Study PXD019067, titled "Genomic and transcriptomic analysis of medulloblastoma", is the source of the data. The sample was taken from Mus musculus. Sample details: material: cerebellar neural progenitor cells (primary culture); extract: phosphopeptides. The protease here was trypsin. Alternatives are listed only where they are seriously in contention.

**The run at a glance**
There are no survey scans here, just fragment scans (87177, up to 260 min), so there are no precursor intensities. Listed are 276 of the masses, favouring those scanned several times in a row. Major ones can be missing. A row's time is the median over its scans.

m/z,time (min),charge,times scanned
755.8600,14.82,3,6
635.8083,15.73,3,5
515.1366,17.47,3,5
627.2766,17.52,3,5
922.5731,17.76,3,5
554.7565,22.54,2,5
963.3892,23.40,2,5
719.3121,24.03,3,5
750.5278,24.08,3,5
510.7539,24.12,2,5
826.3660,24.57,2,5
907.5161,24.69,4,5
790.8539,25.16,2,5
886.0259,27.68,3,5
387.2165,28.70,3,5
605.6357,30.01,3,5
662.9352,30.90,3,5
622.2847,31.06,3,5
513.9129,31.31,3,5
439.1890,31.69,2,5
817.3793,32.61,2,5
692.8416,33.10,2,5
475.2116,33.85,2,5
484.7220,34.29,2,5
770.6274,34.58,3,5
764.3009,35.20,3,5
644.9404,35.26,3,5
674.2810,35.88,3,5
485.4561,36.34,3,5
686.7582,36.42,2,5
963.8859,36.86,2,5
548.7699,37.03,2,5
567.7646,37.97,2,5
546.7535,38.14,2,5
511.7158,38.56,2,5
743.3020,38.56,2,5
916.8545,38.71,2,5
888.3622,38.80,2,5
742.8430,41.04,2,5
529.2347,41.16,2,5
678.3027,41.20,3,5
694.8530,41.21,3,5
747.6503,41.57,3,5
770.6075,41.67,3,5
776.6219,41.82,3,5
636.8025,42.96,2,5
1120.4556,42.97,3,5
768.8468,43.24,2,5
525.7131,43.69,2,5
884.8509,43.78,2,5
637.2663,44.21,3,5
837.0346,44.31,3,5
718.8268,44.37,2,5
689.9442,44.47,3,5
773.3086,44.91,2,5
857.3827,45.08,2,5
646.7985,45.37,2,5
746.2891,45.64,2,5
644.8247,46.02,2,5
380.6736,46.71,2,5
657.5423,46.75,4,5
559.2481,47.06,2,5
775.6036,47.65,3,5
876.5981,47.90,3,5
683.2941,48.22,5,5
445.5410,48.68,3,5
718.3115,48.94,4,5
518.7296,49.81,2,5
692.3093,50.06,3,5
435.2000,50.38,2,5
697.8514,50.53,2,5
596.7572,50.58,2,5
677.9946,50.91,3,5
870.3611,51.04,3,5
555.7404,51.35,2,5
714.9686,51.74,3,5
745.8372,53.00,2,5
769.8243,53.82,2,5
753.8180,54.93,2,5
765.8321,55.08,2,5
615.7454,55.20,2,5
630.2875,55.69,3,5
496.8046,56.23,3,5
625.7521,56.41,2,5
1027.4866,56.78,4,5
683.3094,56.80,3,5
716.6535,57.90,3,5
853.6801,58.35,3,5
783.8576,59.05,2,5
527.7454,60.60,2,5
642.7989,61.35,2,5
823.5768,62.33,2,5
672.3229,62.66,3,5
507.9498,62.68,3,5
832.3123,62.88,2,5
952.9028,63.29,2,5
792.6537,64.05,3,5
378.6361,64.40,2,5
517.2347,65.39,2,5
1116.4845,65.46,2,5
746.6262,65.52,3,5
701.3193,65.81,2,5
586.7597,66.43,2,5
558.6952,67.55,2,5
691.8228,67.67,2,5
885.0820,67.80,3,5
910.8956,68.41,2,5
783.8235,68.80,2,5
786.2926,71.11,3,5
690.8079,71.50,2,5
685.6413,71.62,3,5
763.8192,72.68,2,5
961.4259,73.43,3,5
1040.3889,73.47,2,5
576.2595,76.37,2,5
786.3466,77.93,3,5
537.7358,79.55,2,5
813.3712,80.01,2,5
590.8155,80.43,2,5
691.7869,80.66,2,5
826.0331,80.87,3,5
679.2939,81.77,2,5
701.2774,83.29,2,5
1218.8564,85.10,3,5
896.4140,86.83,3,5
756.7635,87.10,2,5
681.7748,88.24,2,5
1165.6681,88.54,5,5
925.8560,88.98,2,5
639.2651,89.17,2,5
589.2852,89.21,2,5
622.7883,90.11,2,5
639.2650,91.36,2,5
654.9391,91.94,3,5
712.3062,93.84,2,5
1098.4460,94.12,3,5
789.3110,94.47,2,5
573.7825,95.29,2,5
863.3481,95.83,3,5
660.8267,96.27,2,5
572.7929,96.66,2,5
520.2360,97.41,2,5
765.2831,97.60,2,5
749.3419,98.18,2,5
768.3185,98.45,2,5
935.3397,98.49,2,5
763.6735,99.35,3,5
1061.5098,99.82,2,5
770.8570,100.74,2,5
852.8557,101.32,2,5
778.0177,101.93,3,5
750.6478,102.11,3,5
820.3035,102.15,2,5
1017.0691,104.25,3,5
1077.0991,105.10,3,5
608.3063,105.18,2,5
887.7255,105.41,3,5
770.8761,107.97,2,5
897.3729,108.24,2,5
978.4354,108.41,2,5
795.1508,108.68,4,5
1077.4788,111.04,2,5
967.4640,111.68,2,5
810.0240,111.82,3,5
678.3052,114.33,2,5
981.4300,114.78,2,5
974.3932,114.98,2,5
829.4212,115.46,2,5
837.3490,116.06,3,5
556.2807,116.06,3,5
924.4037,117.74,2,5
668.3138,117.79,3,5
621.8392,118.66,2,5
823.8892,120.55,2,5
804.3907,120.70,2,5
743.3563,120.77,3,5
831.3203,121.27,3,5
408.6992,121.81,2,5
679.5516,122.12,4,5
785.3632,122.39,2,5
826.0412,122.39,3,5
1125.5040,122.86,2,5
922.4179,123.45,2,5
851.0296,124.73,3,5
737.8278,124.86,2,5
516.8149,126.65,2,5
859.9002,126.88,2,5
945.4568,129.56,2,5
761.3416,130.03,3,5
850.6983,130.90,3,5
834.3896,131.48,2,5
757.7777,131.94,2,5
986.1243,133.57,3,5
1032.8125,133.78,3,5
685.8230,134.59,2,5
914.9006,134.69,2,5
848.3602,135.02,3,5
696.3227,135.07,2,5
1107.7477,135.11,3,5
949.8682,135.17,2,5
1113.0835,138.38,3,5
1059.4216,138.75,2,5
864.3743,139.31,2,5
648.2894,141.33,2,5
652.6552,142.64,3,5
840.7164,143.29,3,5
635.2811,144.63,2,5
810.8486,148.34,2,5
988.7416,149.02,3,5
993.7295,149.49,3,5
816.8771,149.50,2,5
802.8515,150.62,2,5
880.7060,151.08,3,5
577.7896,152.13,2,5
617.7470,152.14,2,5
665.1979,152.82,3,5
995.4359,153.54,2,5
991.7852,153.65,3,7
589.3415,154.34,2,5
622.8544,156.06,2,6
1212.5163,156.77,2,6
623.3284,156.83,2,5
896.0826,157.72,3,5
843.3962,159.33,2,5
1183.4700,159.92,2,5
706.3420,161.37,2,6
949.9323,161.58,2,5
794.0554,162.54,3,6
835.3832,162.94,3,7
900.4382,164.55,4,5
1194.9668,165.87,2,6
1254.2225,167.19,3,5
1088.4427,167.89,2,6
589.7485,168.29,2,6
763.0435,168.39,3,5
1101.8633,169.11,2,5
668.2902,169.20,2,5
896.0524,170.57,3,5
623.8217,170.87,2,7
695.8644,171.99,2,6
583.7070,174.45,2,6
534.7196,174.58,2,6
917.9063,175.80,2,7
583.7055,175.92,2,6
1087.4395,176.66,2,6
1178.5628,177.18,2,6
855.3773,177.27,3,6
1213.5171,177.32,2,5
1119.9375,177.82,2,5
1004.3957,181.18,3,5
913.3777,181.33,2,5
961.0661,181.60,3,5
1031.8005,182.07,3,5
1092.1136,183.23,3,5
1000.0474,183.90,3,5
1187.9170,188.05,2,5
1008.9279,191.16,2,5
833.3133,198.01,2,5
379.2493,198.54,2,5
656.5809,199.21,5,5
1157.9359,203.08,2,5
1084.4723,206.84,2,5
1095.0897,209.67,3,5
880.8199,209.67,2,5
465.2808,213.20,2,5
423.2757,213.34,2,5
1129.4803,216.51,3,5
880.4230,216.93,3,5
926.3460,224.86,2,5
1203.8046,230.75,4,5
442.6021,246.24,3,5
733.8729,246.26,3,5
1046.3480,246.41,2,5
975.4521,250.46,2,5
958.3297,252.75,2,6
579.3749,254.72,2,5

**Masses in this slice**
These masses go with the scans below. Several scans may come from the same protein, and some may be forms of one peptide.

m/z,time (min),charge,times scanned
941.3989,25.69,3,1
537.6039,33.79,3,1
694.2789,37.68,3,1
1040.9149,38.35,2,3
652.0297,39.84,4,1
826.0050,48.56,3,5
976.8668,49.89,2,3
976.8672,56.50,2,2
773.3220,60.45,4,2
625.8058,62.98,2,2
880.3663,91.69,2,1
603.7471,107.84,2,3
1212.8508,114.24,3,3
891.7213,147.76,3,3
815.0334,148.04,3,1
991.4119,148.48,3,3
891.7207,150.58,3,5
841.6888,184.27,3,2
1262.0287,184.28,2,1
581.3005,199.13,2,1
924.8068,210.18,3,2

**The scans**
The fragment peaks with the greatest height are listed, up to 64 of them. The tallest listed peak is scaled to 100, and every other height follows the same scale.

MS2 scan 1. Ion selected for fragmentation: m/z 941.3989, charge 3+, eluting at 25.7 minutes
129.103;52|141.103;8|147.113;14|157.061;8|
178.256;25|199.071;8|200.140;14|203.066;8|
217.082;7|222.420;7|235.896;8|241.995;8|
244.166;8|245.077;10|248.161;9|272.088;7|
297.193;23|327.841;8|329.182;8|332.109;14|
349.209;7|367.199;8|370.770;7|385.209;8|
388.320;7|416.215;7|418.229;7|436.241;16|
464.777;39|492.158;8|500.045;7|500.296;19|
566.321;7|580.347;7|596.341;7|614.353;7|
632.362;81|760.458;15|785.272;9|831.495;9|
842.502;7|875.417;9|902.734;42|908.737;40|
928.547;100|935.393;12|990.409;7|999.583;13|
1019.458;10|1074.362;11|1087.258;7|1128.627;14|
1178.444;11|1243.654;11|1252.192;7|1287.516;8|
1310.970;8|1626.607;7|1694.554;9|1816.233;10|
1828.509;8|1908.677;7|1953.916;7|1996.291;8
Peptide: KAESS(+79.97)SDSSDSDSSEDEAPAKPVSTTK, probability 0.60 or KAESSS(+79.97)DSSDSDSSEDEAPAKPVSTTK, probability 0.30 or KAES(+79.97)SSDSSDSDSSEDEAPAKPVSTTK, probability 0.05
Protein: Nucleolar and coiled-body phosphoprotein 1 (Nolc1, E9Q5C9)
Assigned peaks (best match): {"928.547": "y9", "632.362": "y6", "129.103": "y1-H2O", "908.737": "prec-H3PO4(3+)", "464.777": "y9(2+)", "297.193": "int(PAK)", "500.296": "y10(2+)", "436.241": "y4", "760.458": "y7", "147.113": "y1", "200.140": "b2", "1128.627": "y11", "332.109": "int(SED)", "999.583": "y10", "935.393": "prec-H2O(3+)", "1178.444": "b12-H3PO4", "1074.362": "b10", "1243.654": "y12", "1019.458": "y20(2+)", "245.077": "int(ED)", "248.161": "y2", "785.272": "b7", "831.495": "y8", "1694.554": "b16", "329.182": "b3", "199.071": "int(ES-H2O)", "203.066": "int(SD)", "385.209": "int(PVST)", "580.347": "int(PAKPVS)", "217.082": "int(ES)", "349.209": "y3", "418.229": "y4-H2O", "416.215": "b4", "614.353": "y6-H2O"}

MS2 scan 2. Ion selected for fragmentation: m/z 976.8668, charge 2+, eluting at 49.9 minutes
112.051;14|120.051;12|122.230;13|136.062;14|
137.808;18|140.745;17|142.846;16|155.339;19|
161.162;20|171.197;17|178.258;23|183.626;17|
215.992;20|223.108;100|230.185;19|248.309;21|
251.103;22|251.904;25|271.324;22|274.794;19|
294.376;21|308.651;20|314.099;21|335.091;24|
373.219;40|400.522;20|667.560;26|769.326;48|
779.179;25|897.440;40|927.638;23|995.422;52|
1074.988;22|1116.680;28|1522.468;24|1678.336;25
Peptide: SYESSEDC(+57.02)PEAASS(+79.97)PTR, probability 0.80 or SYESSEDC(+57.02)PEAAS(+79.97)SPTR, probability 0.10
Protein: RNA demethylase ALKBH5 (Alkbh5, Q3TSG4)
Assigned peaks (best match): {"223.108": "a2", "995.422": "y9", "769.326": "y7", "897.440": "y9-H3PO4", "373.219": "y3", "251.103": "b2"}

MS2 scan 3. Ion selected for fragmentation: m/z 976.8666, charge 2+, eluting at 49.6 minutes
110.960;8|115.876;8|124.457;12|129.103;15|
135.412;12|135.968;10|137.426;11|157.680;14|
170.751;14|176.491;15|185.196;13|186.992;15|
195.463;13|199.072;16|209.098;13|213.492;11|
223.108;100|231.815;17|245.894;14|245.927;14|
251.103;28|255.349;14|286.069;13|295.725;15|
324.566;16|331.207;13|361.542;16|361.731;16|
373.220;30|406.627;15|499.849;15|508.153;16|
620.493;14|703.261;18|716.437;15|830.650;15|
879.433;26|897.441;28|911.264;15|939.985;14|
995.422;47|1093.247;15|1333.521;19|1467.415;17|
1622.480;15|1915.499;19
Peptide: SYESSEDC(+57.02)PEAASS(+79.97)PTR, probability 0.50 or SYESSEDC(+57.02)PEAAS(+79.97)SPTR, probability 0.10
Protein: RNA demethylase ALKBH5 (Alkbh5, Q3TSG4), if the peptide is right
Assigned peaks (best match): {"223.108": "a2", "995.422": "y9", "373.220": "y3", "251.103": "b2", "897.441": "y9-H3PO4"}

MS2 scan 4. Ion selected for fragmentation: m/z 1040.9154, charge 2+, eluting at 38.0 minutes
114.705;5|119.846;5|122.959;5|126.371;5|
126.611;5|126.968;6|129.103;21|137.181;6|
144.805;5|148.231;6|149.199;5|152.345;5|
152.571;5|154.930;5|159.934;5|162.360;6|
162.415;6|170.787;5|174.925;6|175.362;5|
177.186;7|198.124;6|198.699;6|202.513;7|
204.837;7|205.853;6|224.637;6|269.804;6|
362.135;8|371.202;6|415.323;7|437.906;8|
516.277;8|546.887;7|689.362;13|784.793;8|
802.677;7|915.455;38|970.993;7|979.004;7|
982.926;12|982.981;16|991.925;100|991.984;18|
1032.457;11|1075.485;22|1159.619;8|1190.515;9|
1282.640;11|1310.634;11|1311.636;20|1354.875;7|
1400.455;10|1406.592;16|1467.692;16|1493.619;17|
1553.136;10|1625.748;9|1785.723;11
Peptide: KS(+79.97)YESSEDC(+57.02)PEAASSPTR, probability 0.85
Protein: RNA demethylase ALKBH5 (Alkbh5, Q3TSG4)
Assigned peaks: {"991.925": "prec-H3PO4(2+)", "915.455": "y9", "1075.485": "y10", "1493.619": "y14", "1406.592": "y13", "689.362": "y7", "1785.723": "y16", "1190.515": "y11", "198.124": "b2-H3PO4"}

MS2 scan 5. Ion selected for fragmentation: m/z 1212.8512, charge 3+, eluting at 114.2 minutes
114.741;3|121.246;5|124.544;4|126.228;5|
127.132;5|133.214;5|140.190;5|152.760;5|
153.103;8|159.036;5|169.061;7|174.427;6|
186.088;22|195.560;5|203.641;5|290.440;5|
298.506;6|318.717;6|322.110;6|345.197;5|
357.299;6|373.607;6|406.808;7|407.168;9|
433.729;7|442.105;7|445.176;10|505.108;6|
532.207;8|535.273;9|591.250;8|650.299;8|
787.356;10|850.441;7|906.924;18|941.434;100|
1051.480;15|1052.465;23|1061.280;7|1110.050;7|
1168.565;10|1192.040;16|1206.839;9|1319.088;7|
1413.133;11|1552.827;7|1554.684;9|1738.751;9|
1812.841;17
Peptide: GQNGEDLSTGGAS(+79.97)PSAEGEPMSESLVQPGHDSEATK, probability 0.80 or GQNGEDLS(+79.97)TGGASPSAEGEPMSESLVQPGHDSEATK, probability 0.05
Protein: Protein HEXIM1 (Hexim1, Q8R409)
Assigned peaks (best match): {"941.434": "y9", "1052.465": "y10-NH3", "186.088": "b2", "906.924": "y17(2+)", "1812.841": "y17", "1192.040": "y23(2+)", "1051.480": "y10-H2O", "1413.133": "y29-H3PO4(2+)", "445.176": "int(EPMS)", "787.356": "y7", "1168.565": "y11", "1206.839": "prec-H2O(3+)", "535.273": "y5", "407.168": "int(PGHD)", "650.299": "y6", "532.207": "int(PMSES)", "169.061": "b2-NH3", "1319.088": "y27-H3PO4(2+)"}

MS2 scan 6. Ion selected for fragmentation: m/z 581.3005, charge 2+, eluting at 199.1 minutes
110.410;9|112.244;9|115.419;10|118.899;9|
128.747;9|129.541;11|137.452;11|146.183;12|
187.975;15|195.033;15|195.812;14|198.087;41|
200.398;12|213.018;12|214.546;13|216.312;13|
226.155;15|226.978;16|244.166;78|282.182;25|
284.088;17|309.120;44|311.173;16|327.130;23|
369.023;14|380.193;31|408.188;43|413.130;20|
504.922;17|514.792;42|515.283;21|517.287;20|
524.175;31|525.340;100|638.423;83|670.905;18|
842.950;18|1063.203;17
Peptide: (+42.01)-SS(+79.97)QVIPALPK, probability 0.55 or (+42.01)-S(+79.97)SQVIPALPK, probability 0.35
Protein: Fanconi anemia group G protein homolog (Fancg, Q9EQR6)
Assigned peaks (best match): {"525.340": "y5", "638.423": "y6", "244.166": "y2", "524.175": "b4", "282.182": "int(IPA)", "327.130": "b3-H3PO4", "226.155": "y2-H2O"}

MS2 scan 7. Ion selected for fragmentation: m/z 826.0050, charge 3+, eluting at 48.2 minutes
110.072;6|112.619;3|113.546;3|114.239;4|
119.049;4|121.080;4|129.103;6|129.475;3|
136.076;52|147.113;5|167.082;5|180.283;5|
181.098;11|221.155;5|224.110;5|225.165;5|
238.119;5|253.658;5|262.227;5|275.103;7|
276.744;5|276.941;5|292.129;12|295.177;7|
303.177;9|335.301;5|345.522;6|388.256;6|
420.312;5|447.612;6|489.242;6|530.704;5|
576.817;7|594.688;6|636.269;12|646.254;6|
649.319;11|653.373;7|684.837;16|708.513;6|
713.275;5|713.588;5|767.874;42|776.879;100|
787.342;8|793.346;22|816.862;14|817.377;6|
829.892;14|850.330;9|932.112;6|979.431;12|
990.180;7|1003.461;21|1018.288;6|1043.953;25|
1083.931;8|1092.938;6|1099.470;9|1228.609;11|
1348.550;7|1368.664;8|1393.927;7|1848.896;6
Peptide: YQEDS(+79.97)DPERSDYEEHQLQK, probability 0.90
Protein: RNA demethylase ALKBH5 (Alkbh5, Q3TSG4)
Assigned peaks: {"136.076": "imm(Y)", "1043.953": "y17-H3PO4(2+)", "793.346": "prec-H3PO4(3+)", "829.892": "y13(2+)", "979.431": "y16-H3PO4(2+)", "292.129": "b2", "1083.931": "y17-H2O(2+)", "275.103": "b2-NH3", "653.373": "y5", "388.256": "y3", "129.103": "y1-H2O", "1092.938": "y17(2+)", "110.072": "imm(H)", "147.113": "y1"}

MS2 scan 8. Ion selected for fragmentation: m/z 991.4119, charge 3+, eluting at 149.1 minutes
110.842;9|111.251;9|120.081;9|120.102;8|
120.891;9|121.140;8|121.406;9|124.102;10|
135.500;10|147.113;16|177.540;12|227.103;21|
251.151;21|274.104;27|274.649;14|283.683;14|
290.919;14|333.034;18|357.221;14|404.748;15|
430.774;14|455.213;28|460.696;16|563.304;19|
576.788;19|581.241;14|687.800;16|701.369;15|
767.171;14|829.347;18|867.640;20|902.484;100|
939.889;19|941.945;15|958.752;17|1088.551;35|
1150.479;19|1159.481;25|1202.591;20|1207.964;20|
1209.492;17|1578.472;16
Peptide: LHGGFDSDC(+57.02)S(+79.97)EDGEALNGEPELDLTSK, probability 0.85 or LHGGFDS(+79.97)DC(+57.02)SEDGEALNGEPELDLTSK, probability 0.05
Protein: GTP-binding protein 1 (Gtpbp1, O08582)
Assigned peaks (best match): {"902.484": "y8", "1088.551": "y10", "455.213": "int(PELD)", "251.151": "b2", "1202.591": "y11", "563.304": "y5", "829.347": "b8", "958.752": "prec-H3PO4(3+)", "147.113": "y1", "120.081": "imm(F)"}

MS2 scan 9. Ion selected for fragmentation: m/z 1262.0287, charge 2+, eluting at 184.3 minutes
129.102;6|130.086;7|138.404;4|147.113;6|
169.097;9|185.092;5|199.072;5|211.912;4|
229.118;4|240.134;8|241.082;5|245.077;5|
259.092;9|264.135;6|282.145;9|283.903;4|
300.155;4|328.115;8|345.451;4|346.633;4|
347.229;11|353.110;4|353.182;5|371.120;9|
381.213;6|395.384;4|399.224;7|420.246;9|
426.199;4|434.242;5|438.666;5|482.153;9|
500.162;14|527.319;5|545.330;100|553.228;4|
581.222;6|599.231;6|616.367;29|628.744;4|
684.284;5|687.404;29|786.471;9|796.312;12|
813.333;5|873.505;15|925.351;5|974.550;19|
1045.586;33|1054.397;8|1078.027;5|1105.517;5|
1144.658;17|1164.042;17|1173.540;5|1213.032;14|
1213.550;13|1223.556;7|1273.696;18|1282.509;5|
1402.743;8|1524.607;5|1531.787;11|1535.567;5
Peptide: GDS(+79.97)EEVS(+79.97)GAEEEVATSVAAPTTVK, probability 0.99
Protein: Sal-like protein 2 (Sall2, Q9QX96)
Assigned peaks: {"545.330": "y5", "1045.586": "y11", "687.404": "y7", "616.367": "y6", "974.550": "y10", "1273.696": "y13", "1144.658": "y12", "873.505": "y9", "500.162": "b5-H3PO4", "1213.032": "prec-H3PO4(2+)", "1531.787": "y15", "347.229": "y3", "259.092": "int(EE)", "786.471": "y8", "169.097": "int(AP)", "282.145": "int(EVA-H2O)", "371.120": "b4-H3PO4", "240.134": "int(AAP)", "1402.743": "y14", "130.086": "y1-NH3", "399.224": "int(PTTV)", "599.231": "b6-H3PO4", "147.113": "y1", "129.102": "y1-H2O", "241.082": "int(EE-H2O)", "527.319": "y5-H2O", "229.118": "int(EV)", "300.155": "int(EVA)"}

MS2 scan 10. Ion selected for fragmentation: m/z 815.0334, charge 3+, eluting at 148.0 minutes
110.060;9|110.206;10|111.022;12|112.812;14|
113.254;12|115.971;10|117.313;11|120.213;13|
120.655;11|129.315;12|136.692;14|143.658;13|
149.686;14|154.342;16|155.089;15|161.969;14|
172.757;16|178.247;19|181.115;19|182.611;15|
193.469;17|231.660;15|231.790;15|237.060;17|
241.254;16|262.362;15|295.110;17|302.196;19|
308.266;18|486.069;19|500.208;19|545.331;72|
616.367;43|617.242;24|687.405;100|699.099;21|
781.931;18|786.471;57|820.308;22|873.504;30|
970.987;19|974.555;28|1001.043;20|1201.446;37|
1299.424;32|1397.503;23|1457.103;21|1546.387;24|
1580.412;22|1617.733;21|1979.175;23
Relative to scan 9, this peptide measures about 79.96 Da lighter. Recurring here: scan 9's y5, y6, y7, y8, y9 and y10.
Peptide: GDSEEVS(+79.97)GAEEEVATSVAAPTTVK, probability 0.80 or GDS(+79.97)EEVSGAEEEVATSVAAPTTVK, probability 0.10
Protein: Sal-like protein 2 (Sall2, Q9QX96)
Assigned peaks (best match): {"687.405": "y7", "545.331": "y5", "786.471": "y8", "616.367": "y6", "1201.446": "b12-H3PO4", "1299.424": "b12", "873.504": "y9", "974.555": "y10", "617.242": "b6"}

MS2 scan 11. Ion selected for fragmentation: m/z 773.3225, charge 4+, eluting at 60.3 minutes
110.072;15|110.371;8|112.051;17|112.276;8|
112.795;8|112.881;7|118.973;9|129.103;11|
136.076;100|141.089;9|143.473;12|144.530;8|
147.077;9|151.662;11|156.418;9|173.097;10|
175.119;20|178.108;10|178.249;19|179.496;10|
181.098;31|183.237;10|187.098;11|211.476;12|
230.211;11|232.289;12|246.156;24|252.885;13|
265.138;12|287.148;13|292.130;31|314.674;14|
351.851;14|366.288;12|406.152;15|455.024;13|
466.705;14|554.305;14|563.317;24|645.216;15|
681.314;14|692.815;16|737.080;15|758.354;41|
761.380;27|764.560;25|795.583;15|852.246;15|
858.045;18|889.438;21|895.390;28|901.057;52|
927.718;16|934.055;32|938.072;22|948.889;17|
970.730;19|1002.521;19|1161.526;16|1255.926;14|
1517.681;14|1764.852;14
Peptide: YQEDS(+79.97)DPERSDYEEHQLQKEEEAR, probability 0.30 or YQEDSDPERS(+79.97)DYEEHQLQKEEEAR, probability 0.30 or YQEDSDPERSDY(+79.97)EEHQLQKEEEAR, probability 0.30
Protein: RNA demethylase ALKBH5 (Alkbh5, Q3TSG4)
Assigned peaks (best match): {"136.076": "imm(Y)", "758.354": "y18(3+)", "292.130": "b2", "761.380": "y6", "246.156": "y2", "889.438": "y7", "175.119": "y1", "1002.521": "y8", "110.072": "imm(H)"}

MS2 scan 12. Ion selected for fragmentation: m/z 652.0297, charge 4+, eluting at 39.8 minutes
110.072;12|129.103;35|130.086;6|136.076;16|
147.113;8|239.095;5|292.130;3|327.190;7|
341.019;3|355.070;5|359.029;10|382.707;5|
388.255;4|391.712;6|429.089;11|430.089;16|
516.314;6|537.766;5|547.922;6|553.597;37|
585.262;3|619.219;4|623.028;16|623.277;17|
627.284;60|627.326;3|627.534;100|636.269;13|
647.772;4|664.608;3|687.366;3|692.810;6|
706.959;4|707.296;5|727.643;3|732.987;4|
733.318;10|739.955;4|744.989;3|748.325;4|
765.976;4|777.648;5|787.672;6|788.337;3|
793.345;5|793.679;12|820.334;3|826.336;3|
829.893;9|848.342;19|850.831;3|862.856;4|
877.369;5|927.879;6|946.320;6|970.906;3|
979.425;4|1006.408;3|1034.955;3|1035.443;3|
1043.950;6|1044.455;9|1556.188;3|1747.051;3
Peptide: KYQEDS(+79.97)DPERSDYEEHQLQK with an M+1 precursor, probability 0.99
Protein: RNA demethylase ALKBH5 (Alkbh5, Q3TSG4)
Assigned peaks: {"627.534": "prec-H3PO4(4+) iso1", "627.284": "prec-H3PO4(4+)", "553.597": "y13(3+)", "129.103": "y1-H2O", "848.342": "b7-H3PO4", "136.076": "imm(Y)", "110.072": "imm(H)", "733.318": "b6-H3PO4", "829.893": "y13(2+)", "1044.455": "y17-H3PO4(2+) iso1", "147.113": "y1", "327.190": "y5(2+)", "516.314": "y4", "130.086": "y1-NH3", "1043.950": "y17-H3PO4(2+)", "391.712": "y6(2+)", "946.320": "b7", "537.766": "y8(2+)", "382.707": "y6-H2O(2+)", "979.425": "y16-H3PO4(2+)", "748.325": "int(PERSDY)", "862.856": "b14-H3PO4(2+)", "388.255": "y3", "585.262": "int(PERSD)", "970.906": "y15(2+)"}

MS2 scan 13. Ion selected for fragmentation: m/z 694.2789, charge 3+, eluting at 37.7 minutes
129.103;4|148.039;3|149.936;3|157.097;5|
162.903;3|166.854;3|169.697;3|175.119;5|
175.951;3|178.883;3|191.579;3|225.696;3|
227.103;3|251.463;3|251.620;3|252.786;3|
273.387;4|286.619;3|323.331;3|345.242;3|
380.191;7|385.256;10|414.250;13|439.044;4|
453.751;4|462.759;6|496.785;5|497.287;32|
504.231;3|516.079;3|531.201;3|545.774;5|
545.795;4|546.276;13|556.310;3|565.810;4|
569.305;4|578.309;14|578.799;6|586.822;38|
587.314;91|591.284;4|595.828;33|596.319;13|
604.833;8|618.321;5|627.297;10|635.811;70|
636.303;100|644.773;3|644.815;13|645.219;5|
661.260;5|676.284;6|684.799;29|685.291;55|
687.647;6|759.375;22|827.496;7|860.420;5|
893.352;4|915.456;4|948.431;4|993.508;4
Peptide: KSY(+79.97)ESSEDC(+57.02)PEAASSPTR, probability 0.40 or KS(+79.97)YESSEDC(+57.02)PEAASSPTR, probability 0.05 or KSYESS(+79.97)EDC(+57.02)PEAASSPTR, probability 0.05 or KSYES(+79.97)SEDC(+57.02)PEAASSPTR, probability 0.05
Protein: RNA demethylase ALKBH5 (Alkbh5, Q3TSG4), if the peptide is right
Assigned peaks (best match): {"618.321": "y6", "175.119": "y1", "915.456": "y9"}

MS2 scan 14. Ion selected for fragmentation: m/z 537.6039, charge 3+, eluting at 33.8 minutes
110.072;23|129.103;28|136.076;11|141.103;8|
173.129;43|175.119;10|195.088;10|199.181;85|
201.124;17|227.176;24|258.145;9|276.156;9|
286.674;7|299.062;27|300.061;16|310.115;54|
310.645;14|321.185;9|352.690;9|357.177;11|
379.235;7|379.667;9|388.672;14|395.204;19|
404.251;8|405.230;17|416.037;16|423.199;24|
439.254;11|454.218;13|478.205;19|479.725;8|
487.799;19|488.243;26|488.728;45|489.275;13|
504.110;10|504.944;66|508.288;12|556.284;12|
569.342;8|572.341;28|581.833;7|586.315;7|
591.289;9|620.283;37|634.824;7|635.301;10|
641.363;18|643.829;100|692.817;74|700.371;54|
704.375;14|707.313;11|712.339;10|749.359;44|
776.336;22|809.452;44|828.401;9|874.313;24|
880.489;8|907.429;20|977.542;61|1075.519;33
Peptide: LLDGHPAPAS(+79.97)PAKEK, probability 0.99
Protein: Transmembrane protein 176B (Tmem176b, Q9R1Q6)
Assigned peaks: {"643.829": "y13-H3PO4(2+)", "199.181": "a2", "692.817": "y13(2+)", "504.944": "prec-H3PO4(3+)", "977.542": "y10-H3PO4", "700.371": "y14-H3PO4(2+)", "310.115": "int(DGH)", "749.359": "y14(2+)", "809.452": "y8-H3PO4", "1075.519": "y10", "572.341": "y5", "129.103": "y1-H2O", "227.176": "b2", "423.199": "int(LDGH)", "110.072": "imm(H)", "907.429": "y8", "641.363": "y6-H3PO4", "405.230": "y8-H3PO4(2+)", "704.375": "b7", "489.275": "y10-H3PO4(2+)", "454.218": "y8(2+)", "195.088": "int(GH)", "635.301": "y12(2+)", "352.690": "b7(2+)", "276.156": "y2", "321.185": "y6-H3PO4(2+)", "258.145": "y2-H2O", "404.251": "y3", "880.489": "y9-H3PO4", "586.315": "y12-H3PO4(2+)", "286.674": "y5(2+)"}

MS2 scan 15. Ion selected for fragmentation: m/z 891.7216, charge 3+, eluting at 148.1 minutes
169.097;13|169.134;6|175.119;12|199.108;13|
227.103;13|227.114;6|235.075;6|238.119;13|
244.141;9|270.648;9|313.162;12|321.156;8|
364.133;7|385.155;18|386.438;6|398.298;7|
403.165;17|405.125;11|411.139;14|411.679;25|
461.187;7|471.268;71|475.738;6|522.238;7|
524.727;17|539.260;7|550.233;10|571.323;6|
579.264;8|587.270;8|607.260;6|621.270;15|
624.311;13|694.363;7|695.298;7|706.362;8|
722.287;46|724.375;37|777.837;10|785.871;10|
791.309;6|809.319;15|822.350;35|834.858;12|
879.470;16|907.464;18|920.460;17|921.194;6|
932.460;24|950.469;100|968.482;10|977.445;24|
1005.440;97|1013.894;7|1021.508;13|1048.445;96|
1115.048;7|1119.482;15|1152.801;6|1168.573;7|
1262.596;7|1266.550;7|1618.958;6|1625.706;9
Peptide: SRS(+79.97)PVDSPVPASM(+15.99)FAPEPSS(+79.97)PGAAR, probability 0.90 or SRS(+79.97)PVDSPVPASM(+15.99)FAPEPS(+79.97)SPGAAR, probability 0.05
Protein: GTP-binding protein 1 (Gtpbp1, O08582)
Assigned peaks (best match): {"950.469": "y10-H3PO4", "1005.440": "b9", "1048.445": "y10", "471.268": "y5", "722.287": "b6", "724.375": "y8-H3PO4", "822.350": "y8", "411.679": "y8(2+)", "977.445": "a9", "907.464": "b9-H3PO4", "524.727": "y10(2+)", "403.165": "y8-NH3(2+)", "621.270": "int(PASM(+15.99)FA)", "809.319": "b7", "1119.482": "y11", "411.139": "b3", "169.097": "int(PA)", "624.311": "b6-H3PO4", "199.108": "int(PE-CO)", "227.103": "int(PE)", "1021.508": "y11-H3PO4", "313.162": "b3-H3PO4", "834.858": "y16(2+)", "175.119": "y1", "777.837": "b14(2+)", "785.871": "y16-H3PO4(2+)", "550.233": "int(PASM(+15.99)F)", "270.648": "y6-H3PO4(2+)", "244.141": "b2", "1625.706": "b15", "587.270": "b11(2+)", "579.264": "a5", "1266.550": "y12", "695.298": "b13-H2O(2+)", "1168.573": "y12-H3PO4", "791.309": "b7-H2O", "475.738": "y10-H3PO4(2+)", "607.260": "b5", "235.075": "int(SM(+15.99))", "227.114": "b2-NH3"}

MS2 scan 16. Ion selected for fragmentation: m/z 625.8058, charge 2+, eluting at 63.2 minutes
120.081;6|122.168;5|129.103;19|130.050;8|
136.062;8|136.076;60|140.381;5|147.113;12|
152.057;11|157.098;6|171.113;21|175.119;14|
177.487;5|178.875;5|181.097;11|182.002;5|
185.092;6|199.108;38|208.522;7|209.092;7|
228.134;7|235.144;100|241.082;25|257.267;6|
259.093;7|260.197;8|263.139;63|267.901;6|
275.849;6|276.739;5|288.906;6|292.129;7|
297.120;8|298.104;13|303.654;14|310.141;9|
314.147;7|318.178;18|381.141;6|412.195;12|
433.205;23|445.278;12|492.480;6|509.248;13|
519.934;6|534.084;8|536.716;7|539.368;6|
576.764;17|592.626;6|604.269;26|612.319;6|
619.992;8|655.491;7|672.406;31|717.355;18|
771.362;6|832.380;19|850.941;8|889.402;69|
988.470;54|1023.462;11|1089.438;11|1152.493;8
Peptide: no peptide assigned

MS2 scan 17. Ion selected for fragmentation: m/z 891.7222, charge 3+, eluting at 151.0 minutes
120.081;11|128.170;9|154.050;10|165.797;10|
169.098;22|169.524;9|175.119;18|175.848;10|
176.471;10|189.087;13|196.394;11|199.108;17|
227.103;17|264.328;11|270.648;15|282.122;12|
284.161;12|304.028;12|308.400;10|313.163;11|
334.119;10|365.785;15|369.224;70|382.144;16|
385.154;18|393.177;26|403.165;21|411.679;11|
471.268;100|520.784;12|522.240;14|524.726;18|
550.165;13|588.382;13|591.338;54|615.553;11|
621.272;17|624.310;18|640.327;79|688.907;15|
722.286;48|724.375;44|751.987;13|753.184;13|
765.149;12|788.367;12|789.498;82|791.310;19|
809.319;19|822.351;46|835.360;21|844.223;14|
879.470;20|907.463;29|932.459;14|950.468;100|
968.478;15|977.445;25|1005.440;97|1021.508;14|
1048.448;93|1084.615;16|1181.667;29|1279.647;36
The same precursor as scan 15, but 3 min later. Recurring here: scan 15's b7, b9, y1, y5, y8, y8(2+), y10 and y10(2+).
Peptide: SRS(+79.97)PVDSPVPASM(+15.99)FAPEPSS(+79.97)PGAAR, probability 0.75 or S(+79.97)RSPVDSPVPASM(+15.99)FAPEPSS(+79.97)PGAAR, probability 0.10 or SRS(+79.97)PVDSPVPASM(+15.99)FAPEPS(+79.97)SPGAAR, probability 0.05
Protein: GTP-binding protein 1 (Gtpbp1, O08582)
Assigned peaks (best match): {"471.268": "y5", "950.468": "y10-H3PO4", "1005.440": "b9", "1048.448": "y10", "722.286": "b6", "822.351": "y8", "724.375": "y8-H3PO4", "907.463": "b9-H3PO4", "977.445": "a9", "169.098": "int(PA)", "403.165": "y8-NH3(2+)", "791.310": "b7-H2O", "809.319": "b7", "524.726": "y10(2+)", "175.119": "y1", "624.310": "b6-H3PO4", "227.103": "int(PE)", "199.108": "int(PE-CO)", "621.272": "int(PASM(+15.99)FA)", "382.144": "int(SM(+15.99)F)", "270.648": "y6-H3PO4(2+)", "1021.508": "y11-H3PO4", "284.161": "int(SPV)", "411.679": "y8(2+)", "313.163": "b3-H3PO4", "120.081": "imm(F)"}

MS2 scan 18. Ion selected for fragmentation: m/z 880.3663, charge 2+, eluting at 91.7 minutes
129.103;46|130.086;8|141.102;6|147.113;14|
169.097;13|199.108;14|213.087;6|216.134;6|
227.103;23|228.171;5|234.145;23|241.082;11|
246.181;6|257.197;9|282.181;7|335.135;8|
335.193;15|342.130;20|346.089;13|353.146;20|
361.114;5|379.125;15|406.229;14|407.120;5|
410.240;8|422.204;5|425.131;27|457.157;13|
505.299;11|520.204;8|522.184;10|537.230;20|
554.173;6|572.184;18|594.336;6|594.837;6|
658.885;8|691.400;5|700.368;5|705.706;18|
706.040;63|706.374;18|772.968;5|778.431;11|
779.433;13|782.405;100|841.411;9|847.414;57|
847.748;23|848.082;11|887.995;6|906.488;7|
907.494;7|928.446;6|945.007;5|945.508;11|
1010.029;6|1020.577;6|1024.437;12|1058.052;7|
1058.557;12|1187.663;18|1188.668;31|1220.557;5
Peptide: DGSIS(+79.97)PVSSEC(+57.02)SAVER, probability 0.55
Protein: Zinc finger and BTB domain-containing protein 44 (Zbtb44, Q8R0A2), if the peptide is right
Assigned peaks: {"1024.437": "y9", "1220.557": "y11"}

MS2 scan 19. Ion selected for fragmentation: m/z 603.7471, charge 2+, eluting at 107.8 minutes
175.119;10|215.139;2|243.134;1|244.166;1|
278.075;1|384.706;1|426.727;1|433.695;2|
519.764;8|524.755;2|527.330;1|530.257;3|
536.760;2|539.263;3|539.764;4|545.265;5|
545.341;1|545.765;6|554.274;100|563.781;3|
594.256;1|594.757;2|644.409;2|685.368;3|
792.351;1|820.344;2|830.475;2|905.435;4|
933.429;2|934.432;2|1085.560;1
Peptide: LET(+79.97)PNT(+79.97)FPK, probability 0.90
Protein: Nucleolar and coiled-body phosphoprotein 1 (Nolc1, E9Q5C9)
Assigned peaks: {"685.368": "y6-H3PO4", "215.139": "a2", "433.695": "y7-H3PO4(2+)", "244.166": "y2", "243.134": "b2"}

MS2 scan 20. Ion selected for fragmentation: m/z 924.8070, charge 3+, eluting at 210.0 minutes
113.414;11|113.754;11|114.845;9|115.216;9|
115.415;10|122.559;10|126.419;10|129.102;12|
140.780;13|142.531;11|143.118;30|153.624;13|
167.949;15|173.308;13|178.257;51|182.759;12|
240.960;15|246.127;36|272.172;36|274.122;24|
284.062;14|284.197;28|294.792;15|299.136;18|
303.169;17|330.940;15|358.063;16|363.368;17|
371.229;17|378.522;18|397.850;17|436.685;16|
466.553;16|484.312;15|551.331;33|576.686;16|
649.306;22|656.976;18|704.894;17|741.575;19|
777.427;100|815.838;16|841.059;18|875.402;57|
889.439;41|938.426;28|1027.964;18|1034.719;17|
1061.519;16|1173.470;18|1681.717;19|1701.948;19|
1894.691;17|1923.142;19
Peptide: GILISPAKS(+79.97)PPIDLTQSVPEPLS(+79.97)PR, probability 0.55 or GILISPAKSPPIDLT(+79.97)QSVPEPLS(+79.97)PR, probability 0.15 or GILIS(+79.97)PAKSPPIDLTQSVPEPLS(+79.97)PR, probability 0.10 or GILISPAKSPPIDLTQS(+79.97)VPEPLS(+79.97)PR, probability 0.10
Protein: Structure-specific endonuclease subunit SLX4 (Slx4, Q6P1D7)
Assigned peaks (best match): {"777.427": "y7-H3PO4", "875.402": "y7", "272.172": "y2", "551.331": "y5-H3PO4", "143.118": "a2", "284.197": "b3", "649.306": "y5", "484.312": "b5"}

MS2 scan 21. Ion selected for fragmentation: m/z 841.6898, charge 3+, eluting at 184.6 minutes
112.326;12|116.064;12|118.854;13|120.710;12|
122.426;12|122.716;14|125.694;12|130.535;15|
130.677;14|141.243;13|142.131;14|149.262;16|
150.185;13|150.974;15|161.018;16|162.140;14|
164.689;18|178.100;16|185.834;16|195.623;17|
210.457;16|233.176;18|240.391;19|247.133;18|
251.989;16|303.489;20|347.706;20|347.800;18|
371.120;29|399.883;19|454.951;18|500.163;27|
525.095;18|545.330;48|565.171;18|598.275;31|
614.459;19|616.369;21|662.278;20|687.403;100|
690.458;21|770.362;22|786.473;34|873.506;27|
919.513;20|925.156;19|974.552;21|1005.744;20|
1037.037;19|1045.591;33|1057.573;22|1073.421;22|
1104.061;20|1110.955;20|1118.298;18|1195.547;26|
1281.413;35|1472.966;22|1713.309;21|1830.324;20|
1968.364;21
The same neutral mass as scan 9, at another charge and at about the same time. The peaks in common include that scan's y5, y6, y7, y8, y9, y10 and y11.
Peptide: GDS(+79.97)EEVS(+79.97)GAEEEVATSVAAPTTVK, probability 0.90
Protein: Sal-like protein 2 (Sall2, Q9QX96)
Assigned peaks: {"687.403": "y7", "545.330": "y5", "1281.413": "b12-H3PO4", "786.473": "y8", "1045.591": "y11", "371.120": "b4-H3PO4", "500.163": "b5-H3PO4", "873.506": "y9", "974.552": "y10", "616.369": "y6"}

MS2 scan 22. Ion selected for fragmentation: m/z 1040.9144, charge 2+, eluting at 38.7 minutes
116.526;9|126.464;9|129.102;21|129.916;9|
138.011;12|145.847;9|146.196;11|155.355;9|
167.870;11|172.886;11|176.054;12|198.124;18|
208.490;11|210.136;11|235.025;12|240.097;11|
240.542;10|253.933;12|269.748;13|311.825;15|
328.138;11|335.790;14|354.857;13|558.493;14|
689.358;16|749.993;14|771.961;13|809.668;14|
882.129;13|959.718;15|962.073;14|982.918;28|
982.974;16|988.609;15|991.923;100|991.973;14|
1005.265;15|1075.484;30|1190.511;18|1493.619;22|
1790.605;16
Same precursor as scan 4. The peaks in common include scan 4's y7, y10, y11 and y14.
Peptide: KS(+79.97)YESSEDC(+57.02)PEAASSPTR, probability 0.75 or KSY(+79.97)ESSEDC(+57.02)PEAASSPTR, probability 0.10
Protein: RNA demethylase ALKBH5 (Alkbh5, Q3TSG4)
Assigned peaks (best match): {"991.923": "prec-H3PO4(2+)", "1075.484": "y10", "1493.619": "y14", "198.124": "b2-H3PO4", "1190.511": "y11", "689.358": "y7"}

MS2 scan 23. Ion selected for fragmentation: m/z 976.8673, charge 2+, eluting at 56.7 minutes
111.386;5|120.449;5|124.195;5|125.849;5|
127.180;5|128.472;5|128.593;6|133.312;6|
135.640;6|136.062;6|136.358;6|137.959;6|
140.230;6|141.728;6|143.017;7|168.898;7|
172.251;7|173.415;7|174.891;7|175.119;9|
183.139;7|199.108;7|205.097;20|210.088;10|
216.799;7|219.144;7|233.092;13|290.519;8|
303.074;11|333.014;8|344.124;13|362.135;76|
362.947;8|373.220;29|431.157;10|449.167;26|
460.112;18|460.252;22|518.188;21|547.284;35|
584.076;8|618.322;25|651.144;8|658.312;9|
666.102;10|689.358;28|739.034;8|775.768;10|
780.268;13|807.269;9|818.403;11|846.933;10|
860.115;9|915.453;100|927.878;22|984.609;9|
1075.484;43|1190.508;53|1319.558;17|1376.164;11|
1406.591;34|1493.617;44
Compared with scan 4, the neutral mass is about 128.10 Da lighter. The peaks in common include scan 4's y7, y9, y10, y11, y13 and y14.
Peptide: S(+79.97)YESSEDC(+57.02)PEAASSPTR, probability 0.99
Protein: RNA demethylase ALKBH5 (Alkbh5, Q3TSG4)
Assigned peaks: {"915.453": "y9", "362.135": "b3-H3PO4", "1190.508": "y11", "1493.617": "y14", "1075.484": "y10", "547.284": "y5", "1406.591": "y13", "373.220": "y3", "689.358": "y7", "449.167": "b4-H3PO4", "618.322": "y6", "927.878": "prec-H3PO4(2+)", "460.252": "y4", "460.112": "b3", "1319.558": "y12", "780.268": "b7-H3PO4", "233.092": "b2-H3PO4", "303.074": "a2", "818.403": "y8", "175.119": "y1", "199.108": "int(PT)"}

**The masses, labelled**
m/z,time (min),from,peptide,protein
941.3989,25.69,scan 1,KAESS(+79.97)SDSSDSDSSEDEAPAKPVSTTK (site uncertain),Nolc1
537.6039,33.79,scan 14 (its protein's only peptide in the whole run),LLDGHPAPAS(+79.97)PAKEK,Tmem176b (rests on one peptide)
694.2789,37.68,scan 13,KSY(+79.97)ESSEDC(+57.02)PEAASSPTR (only a guess),"Alkbh5, if the peptide is right"
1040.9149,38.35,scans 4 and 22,KS(+79.97)YESSEDC(+57.02)PEAASSPTR,Alkbh5
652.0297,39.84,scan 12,KYQEDS(+79.97)DPERSDYEEHQLQK with an M+1 precursor,Alkbh5
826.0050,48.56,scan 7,YQEDS(+79.97)DPERSDYEEHQLQK,Alkbh5
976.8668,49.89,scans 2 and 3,SYESSEDC(+57.02)PEAASS(+79.97)PTR (site uncertain),Alkbh5
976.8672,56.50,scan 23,S(+79.97)YESSEDC(+57.02)PEAASSPTR,Alkbh5
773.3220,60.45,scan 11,YQEDS(+79.97)DPERSDYEEHQLQKEEEAR (site uncertain),Alkbh5
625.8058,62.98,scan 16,not assigned,-
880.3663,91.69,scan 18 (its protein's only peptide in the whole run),DGSIS(+79.97)PVSSEC(+57.02)SAVER (uncertain),"Zbtb44, if the peptide is right (rests on one peptide)"
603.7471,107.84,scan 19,LET(+79.97)PNT(+79.97)FPK,Nolc1
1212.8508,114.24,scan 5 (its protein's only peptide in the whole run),GQNGEDLSTGGAS(+79.97)PSAEGEPMSESLVQPGHDSEATK (site uncertain),Hexim1 (rests on one peptide)
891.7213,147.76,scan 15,SRS(+79.97)PVDSPVPASM(+15.99)FAPEPSS(+79.97)PGAAR (site uncertain),Gtpbp1
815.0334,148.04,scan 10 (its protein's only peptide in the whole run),GDSEEVS(+79.97)GAEEEVATSVAAPTTVK (site uncertain),Sall2 (rests on one peptide)
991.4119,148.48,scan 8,LHGGFDSDC(+57.02)S(+79.97)EDGEALNGEPELDLTSK (site uncertain),Gtpbp1
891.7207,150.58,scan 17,SRS(+79.97)PVDSPVPASM(+15.99)FAPEPSS(+79.97)PGAAR (site uncertain),Gtpbp1
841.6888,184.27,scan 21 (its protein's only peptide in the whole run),GDS(+79.97)EEVS(+79.97)GAEEEVATSVAAPTTVK,Sall2 (rests on one peptide)
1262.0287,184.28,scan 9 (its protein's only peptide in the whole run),GDS(+79.97)EEVS(+79.97)GAEEEVATSVAAPTTVK,Sall2 (rests on one peptide)
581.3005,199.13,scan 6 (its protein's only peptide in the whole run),(+42.01)-SS(+79.97)QVIPALPK (site uncertain),Fancg (rests on one peptide)
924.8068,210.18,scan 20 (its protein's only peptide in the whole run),GILISPAKS(+79.97)PPIDLTQSVPEPLS(+79.97)PR (site uncertain),Slx4 (rests on one peptide)

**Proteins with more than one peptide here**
- Scans 1 and 19: 2 peptides of Nucleolar and coiled-body phosphoprotein 1 (Nolc1, E9Q5C9). These scans cover residues 367-393 and 608-616 of its 702 residues.
- Scans 2, 4, 7, 11, 12, 22 and 23: 5 peptides of RNA demethylase ALKBH5 (Alkbh5, Q3TSG4). These scans cover residues 60-84 and 371-388 of its 395 residues. Scans 3 and 13 may belong here too.
- Scans 8, 15 and 17: 2 peptides of GTP-binding protein 1 (Gtpbp1, O08582). These scans cover residues 6-30 and 38-64 of its 668 residues.